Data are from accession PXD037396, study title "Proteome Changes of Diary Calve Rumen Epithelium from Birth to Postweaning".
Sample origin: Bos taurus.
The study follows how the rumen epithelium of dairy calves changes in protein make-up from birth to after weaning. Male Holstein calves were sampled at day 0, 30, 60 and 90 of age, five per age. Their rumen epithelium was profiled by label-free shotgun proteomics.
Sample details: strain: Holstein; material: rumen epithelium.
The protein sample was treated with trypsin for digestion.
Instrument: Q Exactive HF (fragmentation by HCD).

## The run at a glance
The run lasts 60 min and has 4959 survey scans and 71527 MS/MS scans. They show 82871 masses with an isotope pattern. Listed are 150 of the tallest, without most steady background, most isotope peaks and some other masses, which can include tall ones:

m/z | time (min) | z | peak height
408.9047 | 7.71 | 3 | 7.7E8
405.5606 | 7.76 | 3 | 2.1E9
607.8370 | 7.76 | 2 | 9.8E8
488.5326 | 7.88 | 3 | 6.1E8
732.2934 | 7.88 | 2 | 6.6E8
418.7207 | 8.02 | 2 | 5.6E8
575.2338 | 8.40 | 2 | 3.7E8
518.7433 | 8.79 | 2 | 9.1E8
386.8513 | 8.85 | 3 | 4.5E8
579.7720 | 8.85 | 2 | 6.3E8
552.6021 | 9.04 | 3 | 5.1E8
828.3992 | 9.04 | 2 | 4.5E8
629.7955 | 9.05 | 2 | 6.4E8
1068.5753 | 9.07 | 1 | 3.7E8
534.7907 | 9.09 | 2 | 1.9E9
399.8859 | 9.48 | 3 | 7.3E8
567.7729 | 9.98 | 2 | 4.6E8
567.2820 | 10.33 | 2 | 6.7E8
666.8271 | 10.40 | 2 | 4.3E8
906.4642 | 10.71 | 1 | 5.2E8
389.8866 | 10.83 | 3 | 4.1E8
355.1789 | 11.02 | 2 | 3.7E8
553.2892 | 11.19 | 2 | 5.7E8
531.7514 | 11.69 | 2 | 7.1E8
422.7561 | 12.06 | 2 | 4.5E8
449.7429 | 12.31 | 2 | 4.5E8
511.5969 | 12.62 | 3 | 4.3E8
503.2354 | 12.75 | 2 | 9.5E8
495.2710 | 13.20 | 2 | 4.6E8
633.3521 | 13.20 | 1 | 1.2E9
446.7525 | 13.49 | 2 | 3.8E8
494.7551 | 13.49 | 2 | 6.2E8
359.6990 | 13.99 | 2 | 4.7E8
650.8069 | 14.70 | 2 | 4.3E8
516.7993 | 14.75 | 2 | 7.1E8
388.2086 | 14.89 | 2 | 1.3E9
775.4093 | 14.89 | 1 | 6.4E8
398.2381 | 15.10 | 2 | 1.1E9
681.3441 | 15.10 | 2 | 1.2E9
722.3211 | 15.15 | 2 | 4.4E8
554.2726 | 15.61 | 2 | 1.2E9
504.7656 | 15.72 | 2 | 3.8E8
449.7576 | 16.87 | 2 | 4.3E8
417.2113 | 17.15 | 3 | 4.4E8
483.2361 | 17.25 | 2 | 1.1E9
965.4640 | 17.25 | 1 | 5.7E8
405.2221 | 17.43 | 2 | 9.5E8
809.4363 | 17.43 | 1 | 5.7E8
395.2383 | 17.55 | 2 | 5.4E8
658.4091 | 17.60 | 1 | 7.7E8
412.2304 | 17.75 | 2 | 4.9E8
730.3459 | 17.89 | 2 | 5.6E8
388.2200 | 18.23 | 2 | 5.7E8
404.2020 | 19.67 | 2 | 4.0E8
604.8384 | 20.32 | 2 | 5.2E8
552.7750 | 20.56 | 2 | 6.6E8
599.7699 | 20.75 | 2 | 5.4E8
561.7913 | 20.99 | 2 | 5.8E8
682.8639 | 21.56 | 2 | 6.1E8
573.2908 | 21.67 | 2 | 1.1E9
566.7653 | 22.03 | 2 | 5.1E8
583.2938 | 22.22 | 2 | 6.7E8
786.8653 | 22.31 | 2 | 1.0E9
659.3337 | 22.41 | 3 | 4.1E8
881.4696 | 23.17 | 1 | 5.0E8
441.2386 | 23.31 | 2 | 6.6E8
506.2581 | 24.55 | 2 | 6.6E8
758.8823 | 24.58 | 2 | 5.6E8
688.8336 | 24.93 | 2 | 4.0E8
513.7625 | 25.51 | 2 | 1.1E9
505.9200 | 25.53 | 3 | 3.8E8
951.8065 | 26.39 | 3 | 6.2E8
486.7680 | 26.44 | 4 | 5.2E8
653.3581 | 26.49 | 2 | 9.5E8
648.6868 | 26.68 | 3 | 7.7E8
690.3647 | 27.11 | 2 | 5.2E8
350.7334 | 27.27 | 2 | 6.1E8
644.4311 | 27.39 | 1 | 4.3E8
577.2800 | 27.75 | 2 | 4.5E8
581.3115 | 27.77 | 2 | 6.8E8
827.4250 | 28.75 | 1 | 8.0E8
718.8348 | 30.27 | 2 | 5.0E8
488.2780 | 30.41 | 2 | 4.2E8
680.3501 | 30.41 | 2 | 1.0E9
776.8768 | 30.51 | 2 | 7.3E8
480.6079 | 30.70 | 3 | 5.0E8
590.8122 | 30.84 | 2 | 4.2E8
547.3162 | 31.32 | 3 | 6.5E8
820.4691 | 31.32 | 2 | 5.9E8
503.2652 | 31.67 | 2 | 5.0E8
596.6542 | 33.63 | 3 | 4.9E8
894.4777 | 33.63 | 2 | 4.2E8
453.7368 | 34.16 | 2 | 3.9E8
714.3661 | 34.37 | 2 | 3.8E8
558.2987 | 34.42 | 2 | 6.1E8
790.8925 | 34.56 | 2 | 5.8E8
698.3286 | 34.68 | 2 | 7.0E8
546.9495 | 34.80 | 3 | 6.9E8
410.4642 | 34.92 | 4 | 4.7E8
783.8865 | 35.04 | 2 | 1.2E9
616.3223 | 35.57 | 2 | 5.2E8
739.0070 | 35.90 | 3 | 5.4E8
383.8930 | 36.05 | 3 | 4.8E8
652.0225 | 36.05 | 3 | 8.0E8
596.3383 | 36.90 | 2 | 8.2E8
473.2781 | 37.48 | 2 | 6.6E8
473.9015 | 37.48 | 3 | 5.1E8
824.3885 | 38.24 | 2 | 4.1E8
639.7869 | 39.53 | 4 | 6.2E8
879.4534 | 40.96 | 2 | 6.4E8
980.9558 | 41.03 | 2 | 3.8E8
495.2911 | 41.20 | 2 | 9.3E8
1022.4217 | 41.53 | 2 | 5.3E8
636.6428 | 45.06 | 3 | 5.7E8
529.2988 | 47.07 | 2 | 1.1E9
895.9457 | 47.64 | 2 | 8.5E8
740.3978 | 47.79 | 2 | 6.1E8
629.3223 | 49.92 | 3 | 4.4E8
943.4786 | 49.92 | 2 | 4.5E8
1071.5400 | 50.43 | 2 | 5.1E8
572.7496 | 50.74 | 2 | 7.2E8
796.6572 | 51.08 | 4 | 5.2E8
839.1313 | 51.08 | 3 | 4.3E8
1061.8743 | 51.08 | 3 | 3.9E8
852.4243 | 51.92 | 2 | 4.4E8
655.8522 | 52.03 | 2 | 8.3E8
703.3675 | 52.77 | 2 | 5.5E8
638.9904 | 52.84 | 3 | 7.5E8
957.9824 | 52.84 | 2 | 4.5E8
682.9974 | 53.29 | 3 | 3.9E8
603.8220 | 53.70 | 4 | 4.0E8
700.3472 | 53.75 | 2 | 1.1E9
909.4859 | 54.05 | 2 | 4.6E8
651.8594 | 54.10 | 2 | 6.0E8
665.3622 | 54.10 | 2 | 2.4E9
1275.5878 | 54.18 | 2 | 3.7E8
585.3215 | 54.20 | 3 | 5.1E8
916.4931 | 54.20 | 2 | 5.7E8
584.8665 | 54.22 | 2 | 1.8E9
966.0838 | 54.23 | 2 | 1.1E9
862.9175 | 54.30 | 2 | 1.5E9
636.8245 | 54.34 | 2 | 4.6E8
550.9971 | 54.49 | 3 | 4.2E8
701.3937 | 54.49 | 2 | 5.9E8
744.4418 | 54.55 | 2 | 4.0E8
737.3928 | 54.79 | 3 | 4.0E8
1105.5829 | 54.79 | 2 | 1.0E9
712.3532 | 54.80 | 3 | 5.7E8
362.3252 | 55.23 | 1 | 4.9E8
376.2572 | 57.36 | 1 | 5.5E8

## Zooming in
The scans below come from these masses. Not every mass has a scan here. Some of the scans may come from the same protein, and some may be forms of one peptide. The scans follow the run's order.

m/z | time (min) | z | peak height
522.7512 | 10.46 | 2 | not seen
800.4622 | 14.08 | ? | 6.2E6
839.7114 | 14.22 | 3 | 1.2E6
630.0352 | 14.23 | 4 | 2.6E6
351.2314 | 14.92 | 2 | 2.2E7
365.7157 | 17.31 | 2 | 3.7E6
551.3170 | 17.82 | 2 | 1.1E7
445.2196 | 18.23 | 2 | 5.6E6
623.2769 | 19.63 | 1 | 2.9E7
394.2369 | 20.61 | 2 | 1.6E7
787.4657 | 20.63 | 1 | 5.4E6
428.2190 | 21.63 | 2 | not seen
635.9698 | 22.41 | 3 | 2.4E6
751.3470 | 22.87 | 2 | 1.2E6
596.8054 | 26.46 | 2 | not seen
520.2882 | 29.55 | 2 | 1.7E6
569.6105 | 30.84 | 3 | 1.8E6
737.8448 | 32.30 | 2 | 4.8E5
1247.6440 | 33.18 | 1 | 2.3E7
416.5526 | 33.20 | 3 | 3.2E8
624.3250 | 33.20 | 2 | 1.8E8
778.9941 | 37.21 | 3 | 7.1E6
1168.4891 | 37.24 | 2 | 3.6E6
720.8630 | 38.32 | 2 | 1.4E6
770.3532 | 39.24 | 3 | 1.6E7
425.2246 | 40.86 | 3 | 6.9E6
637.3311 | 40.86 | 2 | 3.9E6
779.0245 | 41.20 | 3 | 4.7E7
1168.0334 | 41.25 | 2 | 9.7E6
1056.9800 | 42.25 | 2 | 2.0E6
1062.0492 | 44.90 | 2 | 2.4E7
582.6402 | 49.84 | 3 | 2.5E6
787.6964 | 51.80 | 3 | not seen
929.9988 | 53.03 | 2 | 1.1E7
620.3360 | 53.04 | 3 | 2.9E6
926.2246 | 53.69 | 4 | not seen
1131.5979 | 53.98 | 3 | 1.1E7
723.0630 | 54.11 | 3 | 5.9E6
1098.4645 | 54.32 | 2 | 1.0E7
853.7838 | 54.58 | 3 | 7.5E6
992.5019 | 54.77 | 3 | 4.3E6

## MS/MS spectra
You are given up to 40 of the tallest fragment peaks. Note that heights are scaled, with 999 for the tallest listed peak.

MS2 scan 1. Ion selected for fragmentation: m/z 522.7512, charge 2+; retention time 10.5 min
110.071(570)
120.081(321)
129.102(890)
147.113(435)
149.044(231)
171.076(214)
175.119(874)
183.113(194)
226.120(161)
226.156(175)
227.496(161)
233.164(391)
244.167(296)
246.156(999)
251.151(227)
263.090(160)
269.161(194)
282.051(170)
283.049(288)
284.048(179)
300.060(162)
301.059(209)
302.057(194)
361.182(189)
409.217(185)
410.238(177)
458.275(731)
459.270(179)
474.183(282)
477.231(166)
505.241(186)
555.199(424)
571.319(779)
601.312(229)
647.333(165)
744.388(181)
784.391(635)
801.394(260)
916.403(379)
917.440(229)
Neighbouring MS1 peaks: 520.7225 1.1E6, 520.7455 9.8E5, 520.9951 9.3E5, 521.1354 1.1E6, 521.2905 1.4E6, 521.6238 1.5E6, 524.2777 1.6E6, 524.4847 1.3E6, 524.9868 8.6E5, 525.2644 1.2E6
Peak annotations: y1 175.119; b2-H2O 226.120; y2 246.156; y3 361.182; b4 474.183; y5 571.319; y8 916.403
Assignment: KDDDPLN[Deamidated]AR [99%]
Protein: Collagen alpha-2(VI) chain (COL6A2, A0AAA9TXG2)

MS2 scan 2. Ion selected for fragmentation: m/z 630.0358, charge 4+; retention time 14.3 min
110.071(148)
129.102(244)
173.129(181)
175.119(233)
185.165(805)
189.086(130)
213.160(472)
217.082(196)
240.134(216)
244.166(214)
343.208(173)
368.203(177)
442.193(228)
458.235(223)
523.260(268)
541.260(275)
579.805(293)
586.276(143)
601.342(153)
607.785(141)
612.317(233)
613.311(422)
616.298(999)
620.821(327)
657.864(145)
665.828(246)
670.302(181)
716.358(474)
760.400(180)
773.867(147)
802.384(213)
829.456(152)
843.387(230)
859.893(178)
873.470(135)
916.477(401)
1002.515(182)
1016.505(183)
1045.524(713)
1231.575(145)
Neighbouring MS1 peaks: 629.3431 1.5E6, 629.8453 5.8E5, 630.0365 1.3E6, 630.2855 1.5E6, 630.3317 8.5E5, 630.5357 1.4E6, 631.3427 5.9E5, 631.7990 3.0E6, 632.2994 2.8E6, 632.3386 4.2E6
Peak annotations: y1-H2O 129.102; b2 240.134; y2 244.166; b4 442.193; b5-H2O 523.260; b5 541.260; y10-NH3++ 607.785; y10++ 616.298; y11++ 665.828; b6 670.302; y12++ 716.358; y13++ 773.867; y14++ 802.384; y15++ 859.893; y8 1016.505; y10 1231.575
Assignment: [Gln->pyro-Glu]-QKSDVEEDGDTVSQEEDDRKPK [99%]
Protein: Calnexin (CANX, A7Z066)

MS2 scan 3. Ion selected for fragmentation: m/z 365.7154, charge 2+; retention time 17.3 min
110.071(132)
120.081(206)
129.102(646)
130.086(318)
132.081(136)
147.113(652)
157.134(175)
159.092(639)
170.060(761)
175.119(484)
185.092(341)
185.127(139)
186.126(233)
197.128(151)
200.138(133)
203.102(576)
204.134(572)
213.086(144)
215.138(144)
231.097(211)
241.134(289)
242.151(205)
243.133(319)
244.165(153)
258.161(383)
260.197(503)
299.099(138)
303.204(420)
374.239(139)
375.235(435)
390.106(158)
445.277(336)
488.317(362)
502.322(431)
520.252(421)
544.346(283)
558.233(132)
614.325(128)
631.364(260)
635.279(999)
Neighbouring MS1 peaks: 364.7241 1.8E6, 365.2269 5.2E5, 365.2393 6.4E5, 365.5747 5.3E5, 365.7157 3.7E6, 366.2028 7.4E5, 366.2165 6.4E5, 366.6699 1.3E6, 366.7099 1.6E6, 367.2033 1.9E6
Peak annotations: y1-H2O 129.102; y1-NH3 130.086; y1 147.113; imm. W 159.092; y2-H2O 186.126; y2 204.134; internal VAA 242.151; a2 258.161; y3 303.204; y4 374.239; y5 445.277; y6 544.346
Assignment: WVAAVGK [99%]
Protein: Prostaglandin E synthase 2 (PTGES2, Q66LN0)

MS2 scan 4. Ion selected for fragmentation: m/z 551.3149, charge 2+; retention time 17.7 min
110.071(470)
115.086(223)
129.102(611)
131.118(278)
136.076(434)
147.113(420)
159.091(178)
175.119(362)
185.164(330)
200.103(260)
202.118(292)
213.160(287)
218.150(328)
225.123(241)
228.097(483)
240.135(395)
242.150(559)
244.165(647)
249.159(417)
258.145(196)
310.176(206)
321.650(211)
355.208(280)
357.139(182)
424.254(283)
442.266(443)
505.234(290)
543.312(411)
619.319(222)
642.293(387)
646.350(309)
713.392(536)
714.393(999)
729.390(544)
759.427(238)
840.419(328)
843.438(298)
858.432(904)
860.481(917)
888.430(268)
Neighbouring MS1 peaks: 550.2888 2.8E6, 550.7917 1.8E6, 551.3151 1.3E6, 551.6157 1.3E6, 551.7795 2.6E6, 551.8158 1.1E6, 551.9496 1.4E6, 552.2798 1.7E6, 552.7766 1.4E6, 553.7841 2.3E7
Peak annotations: y1-H2O 129.102; y1 147.113; y2 218.150; b2-NH3 225.123; b2 242.150; y5-NH3++ 258.145; y6 646.350; y8 860.481
Assignment: LQTLNTNVAK [99%]
Protein: Alkaline phosphatase, tissue-nonspecific isozyme (ALPL, P09487)

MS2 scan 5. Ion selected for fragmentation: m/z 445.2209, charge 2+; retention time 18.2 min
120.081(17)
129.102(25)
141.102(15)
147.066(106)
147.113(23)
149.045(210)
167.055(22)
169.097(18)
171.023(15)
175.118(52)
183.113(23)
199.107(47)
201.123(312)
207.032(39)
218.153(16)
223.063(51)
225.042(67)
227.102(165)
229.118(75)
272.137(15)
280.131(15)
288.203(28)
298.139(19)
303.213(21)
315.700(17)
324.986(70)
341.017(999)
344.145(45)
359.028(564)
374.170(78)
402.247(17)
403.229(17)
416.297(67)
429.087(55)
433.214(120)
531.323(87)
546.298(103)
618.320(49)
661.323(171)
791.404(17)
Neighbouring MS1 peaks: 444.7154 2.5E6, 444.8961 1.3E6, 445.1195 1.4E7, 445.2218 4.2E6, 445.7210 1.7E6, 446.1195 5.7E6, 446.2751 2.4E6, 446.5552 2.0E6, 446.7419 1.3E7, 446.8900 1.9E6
Peak annotations: y1 175.118; a2 201.123; b2 229.118; y2-NH3 272.137; b3 344.145; y4 433.214; y5 546.298; y6 661.323
Assignment: DLDLGSNR [99%]
Protein: Ribonuclease inhibitor (RNH1, A0AAA9SSX1)

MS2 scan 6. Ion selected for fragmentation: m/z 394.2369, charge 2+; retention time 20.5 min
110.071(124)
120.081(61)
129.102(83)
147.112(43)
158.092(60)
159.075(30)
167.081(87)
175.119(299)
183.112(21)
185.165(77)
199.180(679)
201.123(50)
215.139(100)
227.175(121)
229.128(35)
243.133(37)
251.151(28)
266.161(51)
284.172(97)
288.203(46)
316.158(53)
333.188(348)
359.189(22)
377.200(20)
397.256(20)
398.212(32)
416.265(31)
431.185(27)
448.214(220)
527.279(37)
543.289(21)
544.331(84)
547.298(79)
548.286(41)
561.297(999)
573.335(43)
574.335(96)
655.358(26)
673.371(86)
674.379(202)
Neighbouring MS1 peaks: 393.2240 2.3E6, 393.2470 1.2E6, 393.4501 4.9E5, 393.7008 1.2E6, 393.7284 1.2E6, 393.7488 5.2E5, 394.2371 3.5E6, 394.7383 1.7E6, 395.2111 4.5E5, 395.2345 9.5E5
Peak annotations: y1-NH3 158.092; internal SA 159.075; y1 175.119; a2 199.180; b2 227.175; y2-NH3 229.128; y3-NH3 316.158; y3 333.188; y4-NH3 431.185; y4 448.214; y5-H2O 543.289; y5 561.297; y6 674.379
Assignment: LILDSAR [85%]; or something else [15%]
Protein: Transketolase (TKT, Q6B855)

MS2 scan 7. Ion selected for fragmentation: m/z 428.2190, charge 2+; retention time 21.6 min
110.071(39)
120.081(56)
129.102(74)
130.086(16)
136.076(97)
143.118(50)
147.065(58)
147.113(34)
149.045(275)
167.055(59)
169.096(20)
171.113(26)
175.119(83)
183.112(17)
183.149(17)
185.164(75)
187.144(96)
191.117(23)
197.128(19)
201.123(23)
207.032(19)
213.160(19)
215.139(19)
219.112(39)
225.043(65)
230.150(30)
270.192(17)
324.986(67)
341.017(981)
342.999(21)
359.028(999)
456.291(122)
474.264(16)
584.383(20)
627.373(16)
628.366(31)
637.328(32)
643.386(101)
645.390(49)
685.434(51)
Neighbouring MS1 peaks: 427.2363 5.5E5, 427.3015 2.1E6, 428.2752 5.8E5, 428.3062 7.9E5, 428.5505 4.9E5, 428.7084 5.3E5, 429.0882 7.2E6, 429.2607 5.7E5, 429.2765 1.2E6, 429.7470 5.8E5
Peak annotations: imm. F 120.081; imm. Y 136.076; y1 175.119; a2 191.117; b2 219.112; y4 474.264; y5 637.328
Assignment: AFYVEAR [90%]
Protein: Protein THEM6 (THEM6, A6H707)

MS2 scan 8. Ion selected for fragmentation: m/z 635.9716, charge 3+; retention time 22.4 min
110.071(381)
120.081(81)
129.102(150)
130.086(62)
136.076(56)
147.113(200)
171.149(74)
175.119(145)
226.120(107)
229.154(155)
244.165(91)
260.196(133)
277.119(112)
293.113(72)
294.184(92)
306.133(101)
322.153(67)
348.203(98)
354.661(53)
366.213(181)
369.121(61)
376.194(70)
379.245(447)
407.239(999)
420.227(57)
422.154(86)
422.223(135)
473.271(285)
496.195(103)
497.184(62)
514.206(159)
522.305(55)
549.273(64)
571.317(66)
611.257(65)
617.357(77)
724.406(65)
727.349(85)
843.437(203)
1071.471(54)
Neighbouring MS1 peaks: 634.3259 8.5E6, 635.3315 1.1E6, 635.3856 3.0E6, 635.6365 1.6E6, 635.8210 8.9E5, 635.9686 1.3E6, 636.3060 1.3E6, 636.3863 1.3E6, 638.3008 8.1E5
Peak annotations: y1-H2O 129.102; y1-NH3 130.086; y1 147.113; b2 226.120; b3-NH3 369.121; internal QPPP 420.227; y7++ 422.223; y4 473.271; b4-H2O 496.195; b4-NH3 497.184; b4 514.206; b5 611.257; y7 843.437
Assignment: QPC[Carbamidomethyl]QPPPQEPC[Carbamidomethyl]IPQTK via the M+1 peak [90%]
Protein: Small proline-rich protein 3 (SPRR3, Q3ZBS5)

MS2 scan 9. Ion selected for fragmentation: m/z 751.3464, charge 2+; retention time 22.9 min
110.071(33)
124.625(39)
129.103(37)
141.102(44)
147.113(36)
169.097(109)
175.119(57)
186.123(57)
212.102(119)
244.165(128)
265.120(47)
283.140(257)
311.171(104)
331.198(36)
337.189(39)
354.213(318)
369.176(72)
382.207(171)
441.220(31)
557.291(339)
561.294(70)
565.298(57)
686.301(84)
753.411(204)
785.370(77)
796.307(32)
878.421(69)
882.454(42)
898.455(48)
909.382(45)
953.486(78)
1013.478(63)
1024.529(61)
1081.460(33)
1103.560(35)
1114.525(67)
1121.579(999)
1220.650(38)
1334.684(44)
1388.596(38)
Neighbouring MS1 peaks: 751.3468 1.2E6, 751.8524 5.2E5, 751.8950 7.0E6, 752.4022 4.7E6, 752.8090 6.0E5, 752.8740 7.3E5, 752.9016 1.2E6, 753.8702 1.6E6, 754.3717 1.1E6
Peak annotations: imm. H 110.071; y1 175.119; y3 441.220; y5 686.301; y6 785.370; y7 898.455; y8 1013.478; y9 1114.525; y12 1388.596
Assignment: IGGC[Carbamidomethyl]TDLVNMHER [90%]
Protein: Glutaredoxin-1 (GLRX, P10575)

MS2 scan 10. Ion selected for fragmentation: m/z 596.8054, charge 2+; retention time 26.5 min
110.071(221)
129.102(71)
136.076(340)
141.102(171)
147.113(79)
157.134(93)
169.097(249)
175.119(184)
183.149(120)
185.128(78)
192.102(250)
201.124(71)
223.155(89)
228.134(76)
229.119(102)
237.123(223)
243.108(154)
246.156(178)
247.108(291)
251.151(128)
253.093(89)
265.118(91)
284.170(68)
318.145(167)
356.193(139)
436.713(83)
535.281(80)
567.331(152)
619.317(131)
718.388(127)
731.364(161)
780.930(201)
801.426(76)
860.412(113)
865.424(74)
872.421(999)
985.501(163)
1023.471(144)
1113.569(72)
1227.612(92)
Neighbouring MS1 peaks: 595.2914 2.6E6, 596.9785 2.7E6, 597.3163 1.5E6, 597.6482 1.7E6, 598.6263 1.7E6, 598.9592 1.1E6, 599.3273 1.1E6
Peak annotations: imm. H 110.071; y1-H2O 129.102; y1 147.113; a2 201.124; b2 229.119; y2 284.170; y5 619.317; y6 718.388; y7-CH4SO 801.426; y7 865.424
Assignment: LDVM[Oxidation]VSTFHK [90%]
Protein: Protein S100-A4 (S100A4, P35466)

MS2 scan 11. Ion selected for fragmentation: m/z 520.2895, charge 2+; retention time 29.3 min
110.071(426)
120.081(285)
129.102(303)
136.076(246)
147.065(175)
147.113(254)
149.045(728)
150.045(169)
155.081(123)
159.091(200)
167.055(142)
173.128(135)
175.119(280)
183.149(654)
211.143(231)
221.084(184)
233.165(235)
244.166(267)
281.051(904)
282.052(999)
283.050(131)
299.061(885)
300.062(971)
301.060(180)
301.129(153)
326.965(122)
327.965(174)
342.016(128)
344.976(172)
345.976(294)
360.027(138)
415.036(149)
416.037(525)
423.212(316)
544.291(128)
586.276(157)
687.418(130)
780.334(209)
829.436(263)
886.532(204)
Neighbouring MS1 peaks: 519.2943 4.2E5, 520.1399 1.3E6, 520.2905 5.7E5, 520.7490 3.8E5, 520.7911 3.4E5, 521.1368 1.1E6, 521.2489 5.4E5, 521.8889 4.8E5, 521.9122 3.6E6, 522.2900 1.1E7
Peak annotations: imm. H 110.071; y1-H2O 129.102; imm. Y 136.076; y1 147.113; imm. W 159.091; a2 183.149; b2 211.143; y2 244.166; internal WVH 423.212; y4 544.291; internal WVHY 586.276; y6 829.436
Assignment: PLWVHYPK [40%]; or something else [60%]
Protein: Neutral alpha-glucosidase AB (GANAB, F1N6Y1), if the peptide is right

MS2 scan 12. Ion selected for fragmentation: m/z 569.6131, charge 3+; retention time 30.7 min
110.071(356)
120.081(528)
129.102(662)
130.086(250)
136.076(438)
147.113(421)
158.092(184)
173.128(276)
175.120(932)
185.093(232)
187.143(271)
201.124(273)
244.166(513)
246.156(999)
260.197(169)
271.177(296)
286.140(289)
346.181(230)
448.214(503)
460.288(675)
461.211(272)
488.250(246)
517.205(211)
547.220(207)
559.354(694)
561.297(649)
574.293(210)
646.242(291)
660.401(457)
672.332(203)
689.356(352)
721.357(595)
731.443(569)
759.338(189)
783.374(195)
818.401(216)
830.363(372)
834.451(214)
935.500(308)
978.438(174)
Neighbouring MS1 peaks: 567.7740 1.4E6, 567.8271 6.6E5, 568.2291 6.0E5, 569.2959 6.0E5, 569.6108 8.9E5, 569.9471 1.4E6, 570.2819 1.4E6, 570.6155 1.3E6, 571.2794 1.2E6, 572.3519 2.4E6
Peak annotations: y1-NH3 158.092; y1 175.120; y2 246.156; y4 448.214; b4 488.250; internal DIQC[Carbamidomethyl] 517.205; y5 561.297; y6-NH3 672.332; y6 689.356; y7 818.401; y8 978.438
Assignment: MKLDIQC[Carbamidomethyl]EQLSDAR [99%]
Protein: Ribonuclease inhibitor (RNH1, A0AAA9SSX1)

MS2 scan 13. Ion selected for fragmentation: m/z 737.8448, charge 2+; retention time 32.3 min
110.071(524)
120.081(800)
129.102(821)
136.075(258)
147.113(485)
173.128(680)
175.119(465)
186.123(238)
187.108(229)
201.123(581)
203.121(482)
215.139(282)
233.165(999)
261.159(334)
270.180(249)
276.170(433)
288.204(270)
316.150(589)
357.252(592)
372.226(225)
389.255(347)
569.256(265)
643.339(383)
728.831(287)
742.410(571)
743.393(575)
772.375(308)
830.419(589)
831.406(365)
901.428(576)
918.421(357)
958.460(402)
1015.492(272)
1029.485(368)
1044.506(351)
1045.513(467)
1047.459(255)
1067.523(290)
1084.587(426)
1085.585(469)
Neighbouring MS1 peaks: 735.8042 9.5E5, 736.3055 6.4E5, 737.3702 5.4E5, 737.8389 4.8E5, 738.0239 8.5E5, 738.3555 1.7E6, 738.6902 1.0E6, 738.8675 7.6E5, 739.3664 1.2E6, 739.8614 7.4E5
Peak annotations: imm. F 120.081; y1-H2O 129.102; y1 147.113; a2 203.121; y8 901.428; y9 958.460; y10 1029.485
Assignment: MVSQAGTGFSFNTK [85%]; or something else [15%]
Protein: Large ribosomal subunit protein bL33m (MRPL33, Q3SZ47)

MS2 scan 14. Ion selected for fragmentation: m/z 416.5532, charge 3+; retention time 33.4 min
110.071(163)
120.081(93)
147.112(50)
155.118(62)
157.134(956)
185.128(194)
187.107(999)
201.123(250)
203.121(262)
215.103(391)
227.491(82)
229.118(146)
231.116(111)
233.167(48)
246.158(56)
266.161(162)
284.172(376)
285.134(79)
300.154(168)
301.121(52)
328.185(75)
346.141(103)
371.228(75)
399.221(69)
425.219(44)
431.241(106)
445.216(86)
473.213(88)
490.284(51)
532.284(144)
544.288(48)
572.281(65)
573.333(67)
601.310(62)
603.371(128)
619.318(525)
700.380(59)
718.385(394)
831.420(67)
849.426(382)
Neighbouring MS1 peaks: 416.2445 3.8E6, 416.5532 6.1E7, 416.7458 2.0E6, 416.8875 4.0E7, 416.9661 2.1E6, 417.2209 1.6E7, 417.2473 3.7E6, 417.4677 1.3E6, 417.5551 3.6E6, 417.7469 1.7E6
Relative to scan 10, this peptide measures about 55.04 Da heavier. The peaks in common include scan 10's y1, y2, y5 and y6.
Peak annotations: imm. H 110.071; imm. F 120.081; y1 147.112; a2 157.134; b2 185.128; internal VS 187.107; internal LD-CO 201.123; internal VM-CO 203.121; internal DV 215.103; internal LD 229.118; internal VM 231.116; y2-H2O 266.161; y2 284.172; internal FH 285.134; b3 300.154; internal LDV 328.185; internal DVM 346.141; a4 371.228; b4 399.221; y7++ 425.219; y3 431.241; internal STFH 473.213; y4 532.284; y5-H2O 601.310; y5 619.318; y6-H2O 700.380; y6 718.385; y7-H2O 831.420; y7 849.426
Assignment: ALDVMVSTFHK [99%]
Protein: Protein S100-A4 (S100A4, P35466)

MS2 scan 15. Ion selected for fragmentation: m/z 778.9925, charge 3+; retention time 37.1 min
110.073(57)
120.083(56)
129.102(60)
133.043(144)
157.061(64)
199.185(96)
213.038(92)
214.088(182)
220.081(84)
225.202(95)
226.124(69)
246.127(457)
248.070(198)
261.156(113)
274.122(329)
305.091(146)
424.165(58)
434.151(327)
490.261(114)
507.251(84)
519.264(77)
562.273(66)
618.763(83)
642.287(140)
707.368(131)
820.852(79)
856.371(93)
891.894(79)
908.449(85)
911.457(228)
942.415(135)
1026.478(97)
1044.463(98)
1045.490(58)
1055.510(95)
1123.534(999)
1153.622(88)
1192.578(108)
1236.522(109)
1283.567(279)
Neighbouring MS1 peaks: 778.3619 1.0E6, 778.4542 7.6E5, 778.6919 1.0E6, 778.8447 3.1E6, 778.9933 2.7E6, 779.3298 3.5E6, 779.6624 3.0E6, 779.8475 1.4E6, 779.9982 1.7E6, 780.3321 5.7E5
Peak annotations: imm. H 110.073; imm. F 120.083; y1-H2O 129.102; imm. C(cam) 133.043; b2 248.070; y2 261.156; b3 305.091; b4-H2O 434.151; y4 490.261; y13++ 820.852; y14++ 856.371; y15++ 891.894; y8 908.449; y16++ 942.415; y18++ 1044.463; y9 1055.510; y10 1192.578
Assignment: SC[Carbamidomethyl]GFTAAC[Carbamidomethyl]C[Carbamidomethyl]QHFSSMLTQNK [99%]
Protein: Ribonuclease inhibitor (RNH1, A0AAA9SSX1)
Probable co-eluting peptide: C[Carbamidomethyl]LC[Carbamidomethyl]PDGFSLSSTGR (2+), giving b2 274.122; y5 507.251; y7 707.368; y9 911.457; y11 1123.534; y12 1283.567

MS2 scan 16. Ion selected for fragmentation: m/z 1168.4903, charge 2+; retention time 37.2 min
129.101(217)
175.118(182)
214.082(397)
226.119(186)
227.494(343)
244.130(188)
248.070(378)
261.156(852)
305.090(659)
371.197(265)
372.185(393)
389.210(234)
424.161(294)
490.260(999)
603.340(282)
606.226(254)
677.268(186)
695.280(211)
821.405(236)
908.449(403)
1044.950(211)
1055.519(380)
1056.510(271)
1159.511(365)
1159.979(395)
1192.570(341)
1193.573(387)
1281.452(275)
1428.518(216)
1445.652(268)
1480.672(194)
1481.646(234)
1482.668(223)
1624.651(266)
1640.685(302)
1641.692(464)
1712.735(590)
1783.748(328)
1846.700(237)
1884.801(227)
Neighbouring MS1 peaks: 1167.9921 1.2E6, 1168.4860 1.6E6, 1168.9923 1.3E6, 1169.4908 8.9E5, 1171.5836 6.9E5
Compared with scan 15, this peptide measures about 1.01 Da heavier. The peaks in common include scan 15's b2, b3, y2, y4, y8, y9 and y10. Shifted by that mass, divided by the ion's charge: that scan's y18++ to 1044.950.
Peak annotations: y1-H2O 129.101; y2-NH3 244.130; b2 248.070; y2 261.156; b3 305.090; y3-NH3 372.185; y3 389.210; y4 490.260; y5 603.340; b6-H2O 606.226; b7-H2O 677.268; b7 695.280; y7 821.405; y8 908.449; y18++ 1044.950; y9 1055.519; prec-NH3++ 1159.979; y10 1192.570; y10 iso1 1193.573; b11 1281.452; b12 1428.518; y12 1481.646; y13-NH3 1624.651; y13 1641.692; y14 1712.735; y15 1783.748; b16 1846.700; y16 1884.801
Assignment: SC[Carbamidomethyl]GFTAAC[Carbamidomethyl]C[Carbamidomethyl]Q[Deamidated]HFSSMLTQNK [85%]; or something else [15%]
Protein: Ribonuclease inhibitor (RNH1, A0AAA9SSX1)

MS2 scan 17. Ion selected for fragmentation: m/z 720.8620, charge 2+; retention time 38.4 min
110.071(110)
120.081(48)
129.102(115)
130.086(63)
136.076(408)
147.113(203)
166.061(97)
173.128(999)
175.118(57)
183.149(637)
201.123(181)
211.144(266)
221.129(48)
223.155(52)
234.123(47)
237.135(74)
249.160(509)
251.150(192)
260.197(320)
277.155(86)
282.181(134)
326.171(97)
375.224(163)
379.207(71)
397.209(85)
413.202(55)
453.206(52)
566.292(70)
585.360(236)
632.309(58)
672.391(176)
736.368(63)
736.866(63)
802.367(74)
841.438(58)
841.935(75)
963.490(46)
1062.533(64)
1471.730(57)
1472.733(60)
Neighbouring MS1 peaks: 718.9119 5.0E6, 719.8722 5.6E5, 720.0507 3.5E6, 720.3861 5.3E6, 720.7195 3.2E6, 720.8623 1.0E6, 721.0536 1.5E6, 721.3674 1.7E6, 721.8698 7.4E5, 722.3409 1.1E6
Peak annotations: imm. H 110.071; y1-H2O 129.102; y1-NH3 130.086; y1 147.113; a2 223.155; b2 251.150; b3 379.207; y5 632.309; y8 1062.533
Assignment: LHQMWLGWNQK [90%]
Protein: Perilipin (PLIN3, Q3SX32)

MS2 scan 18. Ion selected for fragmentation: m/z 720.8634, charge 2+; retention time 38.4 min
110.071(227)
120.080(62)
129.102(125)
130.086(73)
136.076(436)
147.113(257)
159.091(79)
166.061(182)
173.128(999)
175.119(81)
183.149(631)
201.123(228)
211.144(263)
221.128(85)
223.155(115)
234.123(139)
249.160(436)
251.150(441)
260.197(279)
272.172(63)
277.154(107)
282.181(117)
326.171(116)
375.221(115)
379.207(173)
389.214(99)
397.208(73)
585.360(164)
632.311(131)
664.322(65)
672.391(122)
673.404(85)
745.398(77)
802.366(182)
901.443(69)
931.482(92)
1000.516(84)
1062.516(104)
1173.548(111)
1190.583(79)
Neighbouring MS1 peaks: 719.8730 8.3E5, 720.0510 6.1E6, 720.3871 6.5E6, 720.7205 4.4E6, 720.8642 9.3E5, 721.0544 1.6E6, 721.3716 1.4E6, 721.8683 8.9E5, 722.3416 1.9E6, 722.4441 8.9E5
Same precursor as scan 17 and at about the same time. Recurring here: that scan's b2, b3, y1, y5 and y8.
Peak annotations: imm. H 110.071; y1-H2O 129.102; y1-NH3 130.086; y1 147.113; imm. W 159.091; a2 223.155; b2 251.150; b3 379.207; y3 389.214; y5 632.311; y10++ 664.322; y6 745.398; y7 931.482; y8 1062.516; y9-NH3 1173.548; y9 1190.583
Assignment: LHQMWLGWNQK [99%]
Protein: Perilipin (PLIN3, Q3SX32)

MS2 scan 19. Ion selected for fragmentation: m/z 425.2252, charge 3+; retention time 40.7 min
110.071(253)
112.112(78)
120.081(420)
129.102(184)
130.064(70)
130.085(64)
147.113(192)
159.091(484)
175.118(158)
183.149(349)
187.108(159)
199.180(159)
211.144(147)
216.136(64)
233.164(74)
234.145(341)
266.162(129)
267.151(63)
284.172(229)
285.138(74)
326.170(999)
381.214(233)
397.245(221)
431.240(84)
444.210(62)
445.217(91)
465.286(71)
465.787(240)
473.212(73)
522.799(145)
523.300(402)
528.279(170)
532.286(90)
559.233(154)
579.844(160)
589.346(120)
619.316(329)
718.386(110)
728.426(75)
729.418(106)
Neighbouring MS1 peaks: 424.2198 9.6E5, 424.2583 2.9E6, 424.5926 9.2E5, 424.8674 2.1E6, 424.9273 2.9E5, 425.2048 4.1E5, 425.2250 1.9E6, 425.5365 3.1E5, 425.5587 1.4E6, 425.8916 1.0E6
Against scan 14, this peptide measures about 26.02 Da heavier. The peaks in common include that scan's y1, y2, y3, y4, y5 and y6. Moved by the same mass: that scan's b2 to 211.144, b3 to 326.170.
Peak annotations: imm. H 110.071; imm. F 120.081; y1-H2O 129.102; y1-NH3 130.085; y1 147.113; a2 183.149; internal VS 187.108; b2 211.144; y2-H2O 266.162; y2 284.172; b3 326.170; y3 431.240; internal STFH 473.212; y4 532.286; y5 619.316; y6 718.386
Assignment: [Delta:H(2)C(2)]-ALDVMVSTFHK [85%]; or something else [15%]
Protein: Protein S100-A4 (S100A4, P35466)

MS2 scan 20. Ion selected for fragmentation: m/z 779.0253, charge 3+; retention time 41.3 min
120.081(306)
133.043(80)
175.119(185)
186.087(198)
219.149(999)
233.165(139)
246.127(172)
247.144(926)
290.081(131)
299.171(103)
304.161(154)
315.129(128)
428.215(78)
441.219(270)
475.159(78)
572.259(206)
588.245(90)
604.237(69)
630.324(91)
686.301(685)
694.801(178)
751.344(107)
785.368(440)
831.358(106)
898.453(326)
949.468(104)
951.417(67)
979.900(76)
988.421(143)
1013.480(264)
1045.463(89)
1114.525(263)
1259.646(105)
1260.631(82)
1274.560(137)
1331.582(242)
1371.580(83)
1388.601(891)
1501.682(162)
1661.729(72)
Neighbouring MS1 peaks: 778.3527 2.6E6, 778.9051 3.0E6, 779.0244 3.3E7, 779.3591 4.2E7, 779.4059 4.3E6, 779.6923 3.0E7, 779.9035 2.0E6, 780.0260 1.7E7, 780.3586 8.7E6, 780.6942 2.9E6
Compared with scan 9, the neutral mass is about 833.38 Da heavier. The peaks in common include that scan's y1, y3, y5, y6, y7, y8, y9 and y12.
Peak annotations: imm. F 120.081; imm. C(cam) 133.043; y1 175.119; internal GQ 186.087; a2 219.149; b2 247.144; internal EC[Carbamidomethyl] 290.081; internal IGQ 299.171; y2 304.161; internal GQE 315.129; internal IGQE 428.215; y3 441.219; internal GQEC[Carbamidomethyl] 475.159; y4 572.259; y5 686.301; y12++ 694.801; y13++ 751.344; y6 785.368; y14++ 831.358; y7 898.453; y17-NH3++ 979.900; y17++ 988.421; y8 1013.480; y9 1114.525; y10 1274.560; y11 1331.582; y12-NH3 1371.580; y12 1388.601; y13 1501.682; y14 1661.729
Assignment: VFIGQEC[Carbamidomethyl]IGGC[Carbamidomethyl]TDLVNMHER [99%]
Protein: Glutaredoxin-1 (GLRX, P10575)

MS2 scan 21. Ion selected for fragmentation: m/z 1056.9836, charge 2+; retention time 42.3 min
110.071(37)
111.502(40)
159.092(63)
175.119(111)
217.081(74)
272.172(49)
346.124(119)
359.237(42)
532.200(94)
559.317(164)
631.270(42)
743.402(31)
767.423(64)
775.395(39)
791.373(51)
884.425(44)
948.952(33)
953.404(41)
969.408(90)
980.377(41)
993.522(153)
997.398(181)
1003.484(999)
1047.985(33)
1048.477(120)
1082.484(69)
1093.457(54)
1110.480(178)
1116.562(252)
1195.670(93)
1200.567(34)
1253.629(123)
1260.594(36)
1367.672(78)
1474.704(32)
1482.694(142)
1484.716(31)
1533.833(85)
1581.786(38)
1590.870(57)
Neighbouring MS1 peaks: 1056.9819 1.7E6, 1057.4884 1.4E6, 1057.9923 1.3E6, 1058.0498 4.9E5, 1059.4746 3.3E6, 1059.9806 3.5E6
Peak annotations: imm. H 110.071; imm. W 159.092; y1 175.119; b2 217.081; b3 346.124; y3 359.237; b4 532.200; y5 559.317; b5 631.270; y7 775.395; y15++ 884.425; y16++ 948.952; a8 969.408; b8-NH3 980.377; b8 997.398; y9 1003.484; prec-H2O++ 1047.985; prec-NH3++ 1048.477; a9 1082.484; b9-NH3 1093.457; b9 1110.480; y10 1116.562; y11 1253.629; y12 1367.672; y13 1482.694
Assignment: SEEWVDNHLPMTDAELAR [99%]
Protein: Perilipin (PLIN3, Q3SX32)

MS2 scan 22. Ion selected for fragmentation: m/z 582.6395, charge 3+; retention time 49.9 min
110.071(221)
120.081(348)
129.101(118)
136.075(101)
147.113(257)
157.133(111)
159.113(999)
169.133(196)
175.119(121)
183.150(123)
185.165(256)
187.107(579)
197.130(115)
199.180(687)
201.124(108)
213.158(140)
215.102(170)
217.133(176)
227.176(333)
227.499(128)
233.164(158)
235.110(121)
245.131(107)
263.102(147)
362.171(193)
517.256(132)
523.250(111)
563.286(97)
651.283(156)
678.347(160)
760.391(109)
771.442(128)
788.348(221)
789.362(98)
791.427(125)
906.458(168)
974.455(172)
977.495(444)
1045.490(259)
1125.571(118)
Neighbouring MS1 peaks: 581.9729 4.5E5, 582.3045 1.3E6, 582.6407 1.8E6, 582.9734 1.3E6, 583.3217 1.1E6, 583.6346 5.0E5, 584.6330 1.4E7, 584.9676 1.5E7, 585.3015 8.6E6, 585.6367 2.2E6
Peak annotations: imm. H 110.071; imm. F 120.081; y1-H2O 129.101; y1 147.113; a2 199.180; b2 227.176; internal VDF 362.171; y10++ 523.250; y7 788.348; y9 974.455; y10 1045.490
Assignment: LLVDFLASVHSTDNSK [90%]
Protein: Monoacylglycerol lipase ABHD6 (ABHD6, Q1LZ86)

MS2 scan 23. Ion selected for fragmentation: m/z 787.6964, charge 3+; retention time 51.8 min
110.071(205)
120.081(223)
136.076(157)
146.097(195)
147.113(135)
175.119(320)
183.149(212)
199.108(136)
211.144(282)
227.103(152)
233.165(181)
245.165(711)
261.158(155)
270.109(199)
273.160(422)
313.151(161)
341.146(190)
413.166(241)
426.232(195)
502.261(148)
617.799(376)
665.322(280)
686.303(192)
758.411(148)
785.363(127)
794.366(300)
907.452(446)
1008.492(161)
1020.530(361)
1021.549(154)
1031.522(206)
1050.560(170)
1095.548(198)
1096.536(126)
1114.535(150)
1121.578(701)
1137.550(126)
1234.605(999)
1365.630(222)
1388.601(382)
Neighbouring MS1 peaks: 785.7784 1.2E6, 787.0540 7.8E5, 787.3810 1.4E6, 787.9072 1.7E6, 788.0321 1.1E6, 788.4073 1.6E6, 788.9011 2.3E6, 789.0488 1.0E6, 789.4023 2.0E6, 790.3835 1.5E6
Peak annotations: imm. H 110.071; imm. F 120.081; y1 175.119; a2 245.165; b2 273.160; y5 686.303; y6 785.363; y9 1114.535; y12 1388.601
Assignment: [Delta:H(2)C(2)]-VFIGQEC[Carbamidomethyl]IGGC[Carbamidomethyl]TDLVNMHER [35%]; or something else [65%]
Protein: Glutaredoxin-1 (GLRX, P10575), if the peptide is right

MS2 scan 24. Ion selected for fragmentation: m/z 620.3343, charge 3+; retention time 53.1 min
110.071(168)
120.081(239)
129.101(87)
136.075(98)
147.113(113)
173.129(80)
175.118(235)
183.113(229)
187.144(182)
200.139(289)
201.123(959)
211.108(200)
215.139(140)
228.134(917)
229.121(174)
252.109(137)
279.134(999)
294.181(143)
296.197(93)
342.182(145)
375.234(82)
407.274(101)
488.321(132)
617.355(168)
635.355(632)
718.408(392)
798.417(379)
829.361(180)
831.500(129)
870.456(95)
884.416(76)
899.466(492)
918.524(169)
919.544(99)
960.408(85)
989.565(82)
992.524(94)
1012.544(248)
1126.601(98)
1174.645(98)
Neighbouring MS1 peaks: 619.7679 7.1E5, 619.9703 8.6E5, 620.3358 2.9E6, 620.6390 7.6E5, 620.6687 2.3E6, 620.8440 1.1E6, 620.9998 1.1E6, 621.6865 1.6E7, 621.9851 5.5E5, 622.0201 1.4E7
Peak annotations: y1 175.118; a2 201.123; b2-H2O 211.108; b2 229.121; y3 375.234; y4 488.321; y5 617.355; y6 718.408; y7 831.500; y8 918.524; y9 989.565; y11 1174.645
Assignment: DIGSALQANASLTELSLR [99%]
Protein: Ribonuclease inhibitor (RNH1, A0AAA9SSX1)

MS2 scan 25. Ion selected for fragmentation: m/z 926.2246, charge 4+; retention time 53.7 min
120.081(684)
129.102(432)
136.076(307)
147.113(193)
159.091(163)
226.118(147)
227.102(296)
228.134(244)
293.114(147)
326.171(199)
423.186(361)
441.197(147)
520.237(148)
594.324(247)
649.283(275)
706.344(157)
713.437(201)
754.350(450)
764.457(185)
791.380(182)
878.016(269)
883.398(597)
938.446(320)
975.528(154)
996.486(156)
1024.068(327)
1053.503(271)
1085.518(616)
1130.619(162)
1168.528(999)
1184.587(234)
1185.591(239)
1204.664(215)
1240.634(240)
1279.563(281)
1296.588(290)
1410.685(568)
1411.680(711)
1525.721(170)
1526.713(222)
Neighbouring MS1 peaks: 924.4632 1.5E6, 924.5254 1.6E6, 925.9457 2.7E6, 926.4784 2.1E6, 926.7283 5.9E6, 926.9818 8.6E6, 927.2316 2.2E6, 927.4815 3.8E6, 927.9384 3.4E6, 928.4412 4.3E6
Peak annotations: imm. F 120.081; y1-H2O 129.102; imm. Y 136.076; y1 147.113; b2 228.134; internal YE 293.114; internal VQYE 520.237; y6 594.324; b6 713.437; y7 754.350; b13++ 764.457; b15++ 878.016; y8 883.398; b8 975.528; y9 996.486; b17++ 1024.068; y10 1053.503; b19++ 1130.619; b10 1204.664
Assignment: LNKPFIFDTKPLIVQYEVNFQNGIEC[Carbamidomethyl]GGAYVK [90%]
Protein: Calnexin (CANX, A7Z066)
Probable co-eluting peptide: EPVDPEVFFNATGC[Carbamidomethyl]LR (2+), giving b2 227.102; b3 326.171; b4 441.197; y7 791.380; y8 938.446; y9 1085.518; y10 1184.587; y12 1410.685

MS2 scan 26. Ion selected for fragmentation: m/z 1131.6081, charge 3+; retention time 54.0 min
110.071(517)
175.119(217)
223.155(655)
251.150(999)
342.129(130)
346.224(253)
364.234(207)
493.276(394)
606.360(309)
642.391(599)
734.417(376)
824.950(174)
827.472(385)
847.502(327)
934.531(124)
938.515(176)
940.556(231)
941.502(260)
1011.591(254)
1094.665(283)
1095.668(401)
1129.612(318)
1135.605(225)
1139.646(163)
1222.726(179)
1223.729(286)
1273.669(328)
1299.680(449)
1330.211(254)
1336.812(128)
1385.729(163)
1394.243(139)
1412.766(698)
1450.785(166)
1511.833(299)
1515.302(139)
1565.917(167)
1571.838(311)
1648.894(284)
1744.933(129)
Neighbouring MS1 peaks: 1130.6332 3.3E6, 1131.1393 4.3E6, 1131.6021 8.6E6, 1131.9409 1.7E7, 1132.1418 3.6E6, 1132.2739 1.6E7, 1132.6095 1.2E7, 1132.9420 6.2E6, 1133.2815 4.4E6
Peak annotations: imm. H 110.071; y1 175.119; a2 223.155; b2 251.150; b3-H2O 346.224; b3 364.234; b4 493.276; b5 606.360; y6 642.391; b6 734.417; y15++ 824.950; y8 827.472; b7 847.502; b8 934.531; y18++ 938.515; y9 940.556; b18++ 941.502; y10 1011.591; y22++ 1129.612; b10 1135.605; y11 1139.646; y25++ 1273.669; y12 1299.680; y26++ 1330.211; b13-NH3 1385.729; y27++ 1394.243; y13 1412.766; y28++ 1450.785; y14 1511.833; y29++ 1515.302; y30++ 1571.838; y15 1648.894; b17 1744.933
Assignment: HLLELQLSSNPLGDAGVHVLC[Carbamidomethyl]QALGQPGTVLR [99%]
Protein: Ribonuclease inhibitor (RNH1, A0AAA9SSX1)

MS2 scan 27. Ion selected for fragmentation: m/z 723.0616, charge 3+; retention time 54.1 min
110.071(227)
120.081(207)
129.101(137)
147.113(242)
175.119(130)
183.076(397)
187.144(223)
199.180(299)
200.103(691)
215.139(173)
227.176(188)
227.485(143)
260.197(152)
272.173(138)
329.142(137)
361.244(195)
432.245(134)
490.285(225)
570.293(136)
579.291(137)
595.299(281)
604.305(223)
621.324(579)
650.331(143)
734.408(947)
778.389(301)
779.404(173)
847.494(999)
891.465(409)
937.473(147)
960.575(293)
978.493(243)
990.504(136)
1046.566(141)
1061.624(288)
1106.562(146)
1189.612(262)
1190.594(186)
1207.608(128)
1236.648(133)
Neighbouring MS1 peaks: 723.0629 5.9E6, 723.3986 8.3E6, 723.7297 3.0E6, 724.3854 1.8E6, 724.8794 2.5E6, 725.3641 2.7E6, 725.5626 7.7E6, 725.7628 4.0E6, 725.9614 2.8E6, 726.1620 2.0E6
Peak annotations: imm. H 110.071; y1-H2O 129.101; y1 147.113; b2-NH3 183.076; internal TL-CO 187.144; internal LI-CO 199.180; b2 200.103; internal TL 215.139; internal LI 227.176; y2 260.197; b3 329.142; y3 361.244; y4 490.285; b11-H2O++ 595.299; b11++ 604.305; y5 621.324; b6 650.331; y6 734.408; b7 778.389; y7 847.494; b8 891.465; y8 960.575; b9 978.493; y9 1061.624; b10 1106.562; b11 1207.608
Assignment: AQEALHQLSQTLILMETIK [99%]
Protein: Perilipin (PLIN3, Q3SX32)

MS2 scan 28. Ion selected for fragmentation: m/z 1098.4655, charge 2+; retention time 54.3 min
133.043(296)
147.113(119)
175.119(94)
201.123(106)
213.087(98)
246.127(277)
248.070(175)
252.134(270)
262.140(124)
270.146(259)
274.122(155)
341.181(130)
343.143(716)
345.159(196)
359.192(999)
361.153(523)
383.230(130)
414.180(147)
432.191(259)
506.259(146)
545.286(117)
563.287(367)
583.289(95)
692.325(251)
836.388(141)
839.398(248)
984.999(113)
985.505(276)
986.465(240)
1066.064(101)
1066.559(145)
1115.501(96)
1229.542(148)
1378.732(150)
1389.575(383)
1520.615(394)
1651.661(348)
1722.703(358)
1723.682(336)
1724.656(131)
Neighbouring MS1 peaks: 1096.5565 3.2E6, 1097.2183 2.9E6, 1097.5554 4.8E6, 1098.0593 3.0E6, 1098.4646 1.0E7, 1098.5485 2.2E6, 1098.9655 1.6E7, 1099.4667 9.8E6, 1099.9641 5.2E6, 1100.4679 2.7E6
Peak annotations: imm. C(cam) 133.043; y1 147.113; b2 201.123; internal PD 213.087; internal C[Carbamidomethyl]I-CO 246.127; internal SC[Carbamidomethyl] 248.070; y2 262.140; internal C[Carbamidomethyl]I 274.122; y3-H2O 341.181; b3-H2O 343.143; internal C[Carbamidomethyl]IA 345.159; y3 359.192; b3 361.153; internal SC[Carbamidomethyl]IA 432.191; y4 506.259; y5 563.287; y6 692.325; y7 839.398; y8 986.465; y9 1115.501; y10 1229.542; y11 1389.575; y12 1520.615; y13 1651.661; y14 1722.703
Assignment: LSC[Carbamidomethyl]IAMMC[Carbamidomethyl]NEFFEGFPDK [99%]
Protein: Protein S100-A4 (S100A4, P35466)

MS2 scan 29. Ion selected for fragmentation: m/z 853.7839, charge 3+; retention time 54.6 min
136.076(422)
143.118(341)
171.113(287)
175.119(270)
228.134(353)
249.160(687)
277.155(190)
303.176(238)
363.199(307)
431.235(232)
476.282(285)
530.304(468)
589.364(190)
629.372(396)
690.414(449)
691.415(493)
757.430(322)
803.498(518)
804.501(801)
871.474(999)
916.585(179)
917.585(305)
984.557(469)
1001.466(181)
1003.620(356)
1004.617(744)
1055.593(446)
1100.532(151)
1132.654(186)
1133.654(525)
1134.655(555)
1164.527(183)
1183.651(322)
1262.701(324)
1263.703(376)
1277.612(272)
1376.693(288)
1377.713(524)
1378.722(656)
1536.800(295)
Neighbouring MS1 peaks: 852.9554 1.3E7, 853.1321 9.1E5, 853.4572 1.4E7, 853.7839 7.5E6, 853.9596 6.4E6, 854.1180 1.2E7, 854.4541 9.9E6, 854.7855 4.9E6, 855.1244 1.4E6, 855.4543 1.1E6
Peak annotations: imm. Y 136.076; y1 175.119; a2 249.160; b2 277.155; y3 303.176; y4 431.235; y5 530.304; y6 629.372; y7 757.430; y8 871.474; y9 984.557; y10 1055.593; b11 1164.527; y11 1183.651; b12 1277.612; b13 1376.693
Assignment: YLN[Deamidated]SFSHVGTGIVQAINQVVQGAR [85%]; or something else [15%]
Protein: Collagen alpha-2(VI) chain (COL6A2, A0AAA9TXG2)

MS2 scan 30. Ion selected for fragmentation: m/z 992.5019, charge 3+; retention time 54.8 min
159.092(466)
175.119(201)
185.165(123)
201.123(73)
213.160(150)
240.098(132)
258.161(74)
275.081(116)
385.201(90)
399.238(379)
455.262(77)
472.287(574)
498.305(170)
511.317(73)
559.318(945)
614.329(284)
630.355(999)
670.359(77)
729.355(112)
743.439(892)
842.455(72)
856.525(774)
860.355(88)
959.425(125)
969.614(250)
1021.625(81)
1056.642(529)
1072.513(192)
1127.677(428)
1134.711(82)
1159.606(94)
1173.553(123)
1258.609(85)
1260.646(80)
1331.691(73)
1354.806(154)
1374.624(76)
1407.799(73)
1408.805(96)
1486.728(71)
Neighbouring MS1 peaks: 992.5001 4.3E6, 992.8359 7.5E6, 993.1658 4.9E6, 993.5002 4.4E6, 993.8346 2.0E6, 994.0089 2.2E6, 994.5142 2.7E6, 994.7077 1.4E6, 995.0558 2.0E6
Peak annotations: imm. W 159.092; y1 175.119; a2 185.165; internal SL 201.123; b2 213.160; internal C[Carbamidomethyl]GG 275.081; b3 399.238; y4-NH3 455.262; y4 472.287; b4 498.305; y5 559.318; y6 630.355; b6 670.359; y7 743.439; y8 856.525; b8 959.425; y9 969.614; y10 1056.642; b9 1072.513; y11 1127.677; b10 1173.553; y14 1354.806; b12 1374.624
Assignment: VLWVGDC[Carbamidomethyl]ELTNSSC[Carbamidomethyl]GGLASLLLASPSLR [99%]
Protein: Ribonuclease inhibitor (RNH1, A0AAA9SSX1)

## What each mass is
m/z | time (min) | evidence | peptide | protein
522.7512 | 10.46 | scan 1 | KDDDPLN[Deamidated]AR | COL6A2
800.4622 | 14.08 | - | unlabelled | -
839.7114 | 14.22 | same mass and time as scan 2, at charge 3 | [Gln->pyro-Glu]-QKSDVEEDGDTVSQEEDDRKPK | CANX
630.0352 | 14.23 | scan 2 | [Gln->pyro-Glu]-QKSDVEEDGDTVSQEEDDRKPK | CANX
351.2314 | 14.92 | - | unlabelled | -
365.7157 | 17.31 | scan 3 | WVAAVGK | PTGES2
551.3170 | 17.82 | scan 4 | LQTLNTNVAK | ALPL
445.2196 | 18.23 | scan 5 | DLDLGSNR | RNH1
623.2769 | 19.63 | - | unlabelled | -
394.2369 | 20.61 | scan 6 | LILDSAR | TKT
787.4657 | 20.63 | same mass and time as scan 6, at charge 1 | LILDSAR | TKT
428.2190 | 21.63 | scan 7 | AFYVEAR | THEM6
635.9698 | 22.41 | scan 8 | QPC[Carbamidomethyl]QPPPQEPC[Carbamidomethyl]IPQTK via the M+1 peak | SPRR3
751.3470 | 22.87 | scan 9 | IGGC[Carbamidomethyl]TDLVNMHER | GLRX
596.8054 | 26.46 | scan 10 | LDVM[Oxidation]VSTFHK | S100A4
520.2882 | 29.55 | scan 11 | PLWVHYPK (only a guess) | GANAB, if the peptide is right
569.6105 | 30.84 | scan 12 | MKLDIQC[Carbamidomethyl]EQLSDAR | RNH1
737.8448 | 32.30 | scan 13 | MVSQAGTGFSFNTK | MRPL33
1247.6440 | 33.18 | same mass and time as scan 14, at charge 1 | ALDVMVSTFHK | S100A4
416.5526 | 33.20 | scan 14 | ALDVMVSTFHK | S100A4
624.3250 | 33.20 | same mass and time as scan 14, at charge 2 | ALDVMVSTFHK | S100A4
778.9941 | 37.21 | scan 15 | SC[Carbamidomethyl]GFTAAC[Carbamidomethyl]C[Carbamidomethyl]QHFSSMLTQNK | RNH1
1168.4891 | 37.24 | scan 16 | SC[Carbamidomethyl]GFTAAC[Carbamidomethyl]C[Carbamidomethyl]Q[Deamidated]HFSSMLTQNK | RNH1
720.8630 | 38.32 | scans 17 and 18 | LHQMWLGWNQK | PLIN3
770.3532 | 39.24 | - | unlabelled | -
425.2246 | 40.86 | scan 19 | [Delta:H(2)C(2)]-ALDVMVSTFHK | S100A4
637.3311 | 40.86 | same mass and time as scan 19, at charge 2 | [Delta:H(2)C(2)]-ALDVMVSTFHK | S100A4
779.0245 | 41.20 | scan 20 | VFIGQEC[Carbamidomethyl]IGGC[Carbamidomethyl]TDLVNMHER | GLRX
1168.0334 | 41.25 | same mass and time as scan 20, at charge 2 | VFIGQEC[Carbamidomethyl]IGGC[Carbamidomethyl]TDLVNMHER | GLRX
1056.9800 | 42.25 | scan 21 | SEEWVDNHLPMTDAELAR | PLIN3
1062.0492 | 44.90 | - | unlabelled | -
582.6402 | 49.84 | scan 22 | LLVDFLASVHSTDNSK | ABHD6
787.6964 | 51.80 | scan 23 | [Delta:H(2)C(2)]-VFIGQEC[Carbamidomethyl]IGGC[Carbamidomethyl]TDLVNMHER (only a guess) | GLRX, if the peptide is right
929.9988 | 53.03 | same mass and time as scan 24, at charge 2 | DIGSALQANASLTELSLR | RNH1
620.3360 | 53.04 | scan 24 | DIGSALQANASLTELSLR | RNH1
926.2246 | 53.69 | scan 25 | LNKPFIFDTKPLIVQYEVNFQNGIEC[Carbamidomethyl]GGAYVK | CANX
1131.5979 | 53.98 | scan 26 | HLLELQLSSNPLGDAGVHVLC[Carbamidomethyl]QALGQPGTVLR | RNH1
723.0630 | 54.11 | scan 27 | AQEALHQLSQTLILMETIK | PLIN3
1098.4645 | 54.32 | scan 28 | LSC[Carbamidomethyl]IAMMC[Carbamidomethyl]NEFFEGFPDK | S100A4
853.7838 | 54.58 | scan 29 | YLN[Deamidated]SFSHVGTGIVQAINQVVQGAR | COL6A2
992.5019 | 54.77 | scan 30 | VLWVGDC[Carbamidomethyl]ELTNSSC[Carbamidomethyl]GGLASLLLASPSLR | RNH1

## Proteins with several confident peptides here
- Scans 1 and 29: 2 peptides of Collagen alpha-2(VI) chain (COL6A2, A0AAA9TXG2). These scans cover residues 876-884 and 918-941 of its 1027 residues.
- Scans 2 and 25: 2 peptides of Calnexin (CANX, A7Z066). These scans cover residues 136-167 and 553-574 of its 593 residues.
- Scans 5, 12, 15, 16, 24, 26 and 30: 6 peptides of Ribonuclease inhibitor (RNH1, A0AAA9SSX1). These scans cover residues 75-88, 116-133, 300-307 and 391-470 of its 530 residues.
- Scans 9 and 20: 2 peptides of Glutaredoxin-1 (GLRX, P10575). These scans cover residues 73-92 of its 106 residues. Scan 23 may belong here too.
- Scans 10, 14, 19 and 28: 3 peptides of Protein S100-A4 (S100A4, P35466). These scans cover residues 8-18 and 79-96 of its 101 residues.
- Scans 17, 18, 21 and 27: 3 peptides of Perilipin (PLIN3, Q3SX32). These scans cover residues 200-217, 269-287 and 301-311 of its 438 residues.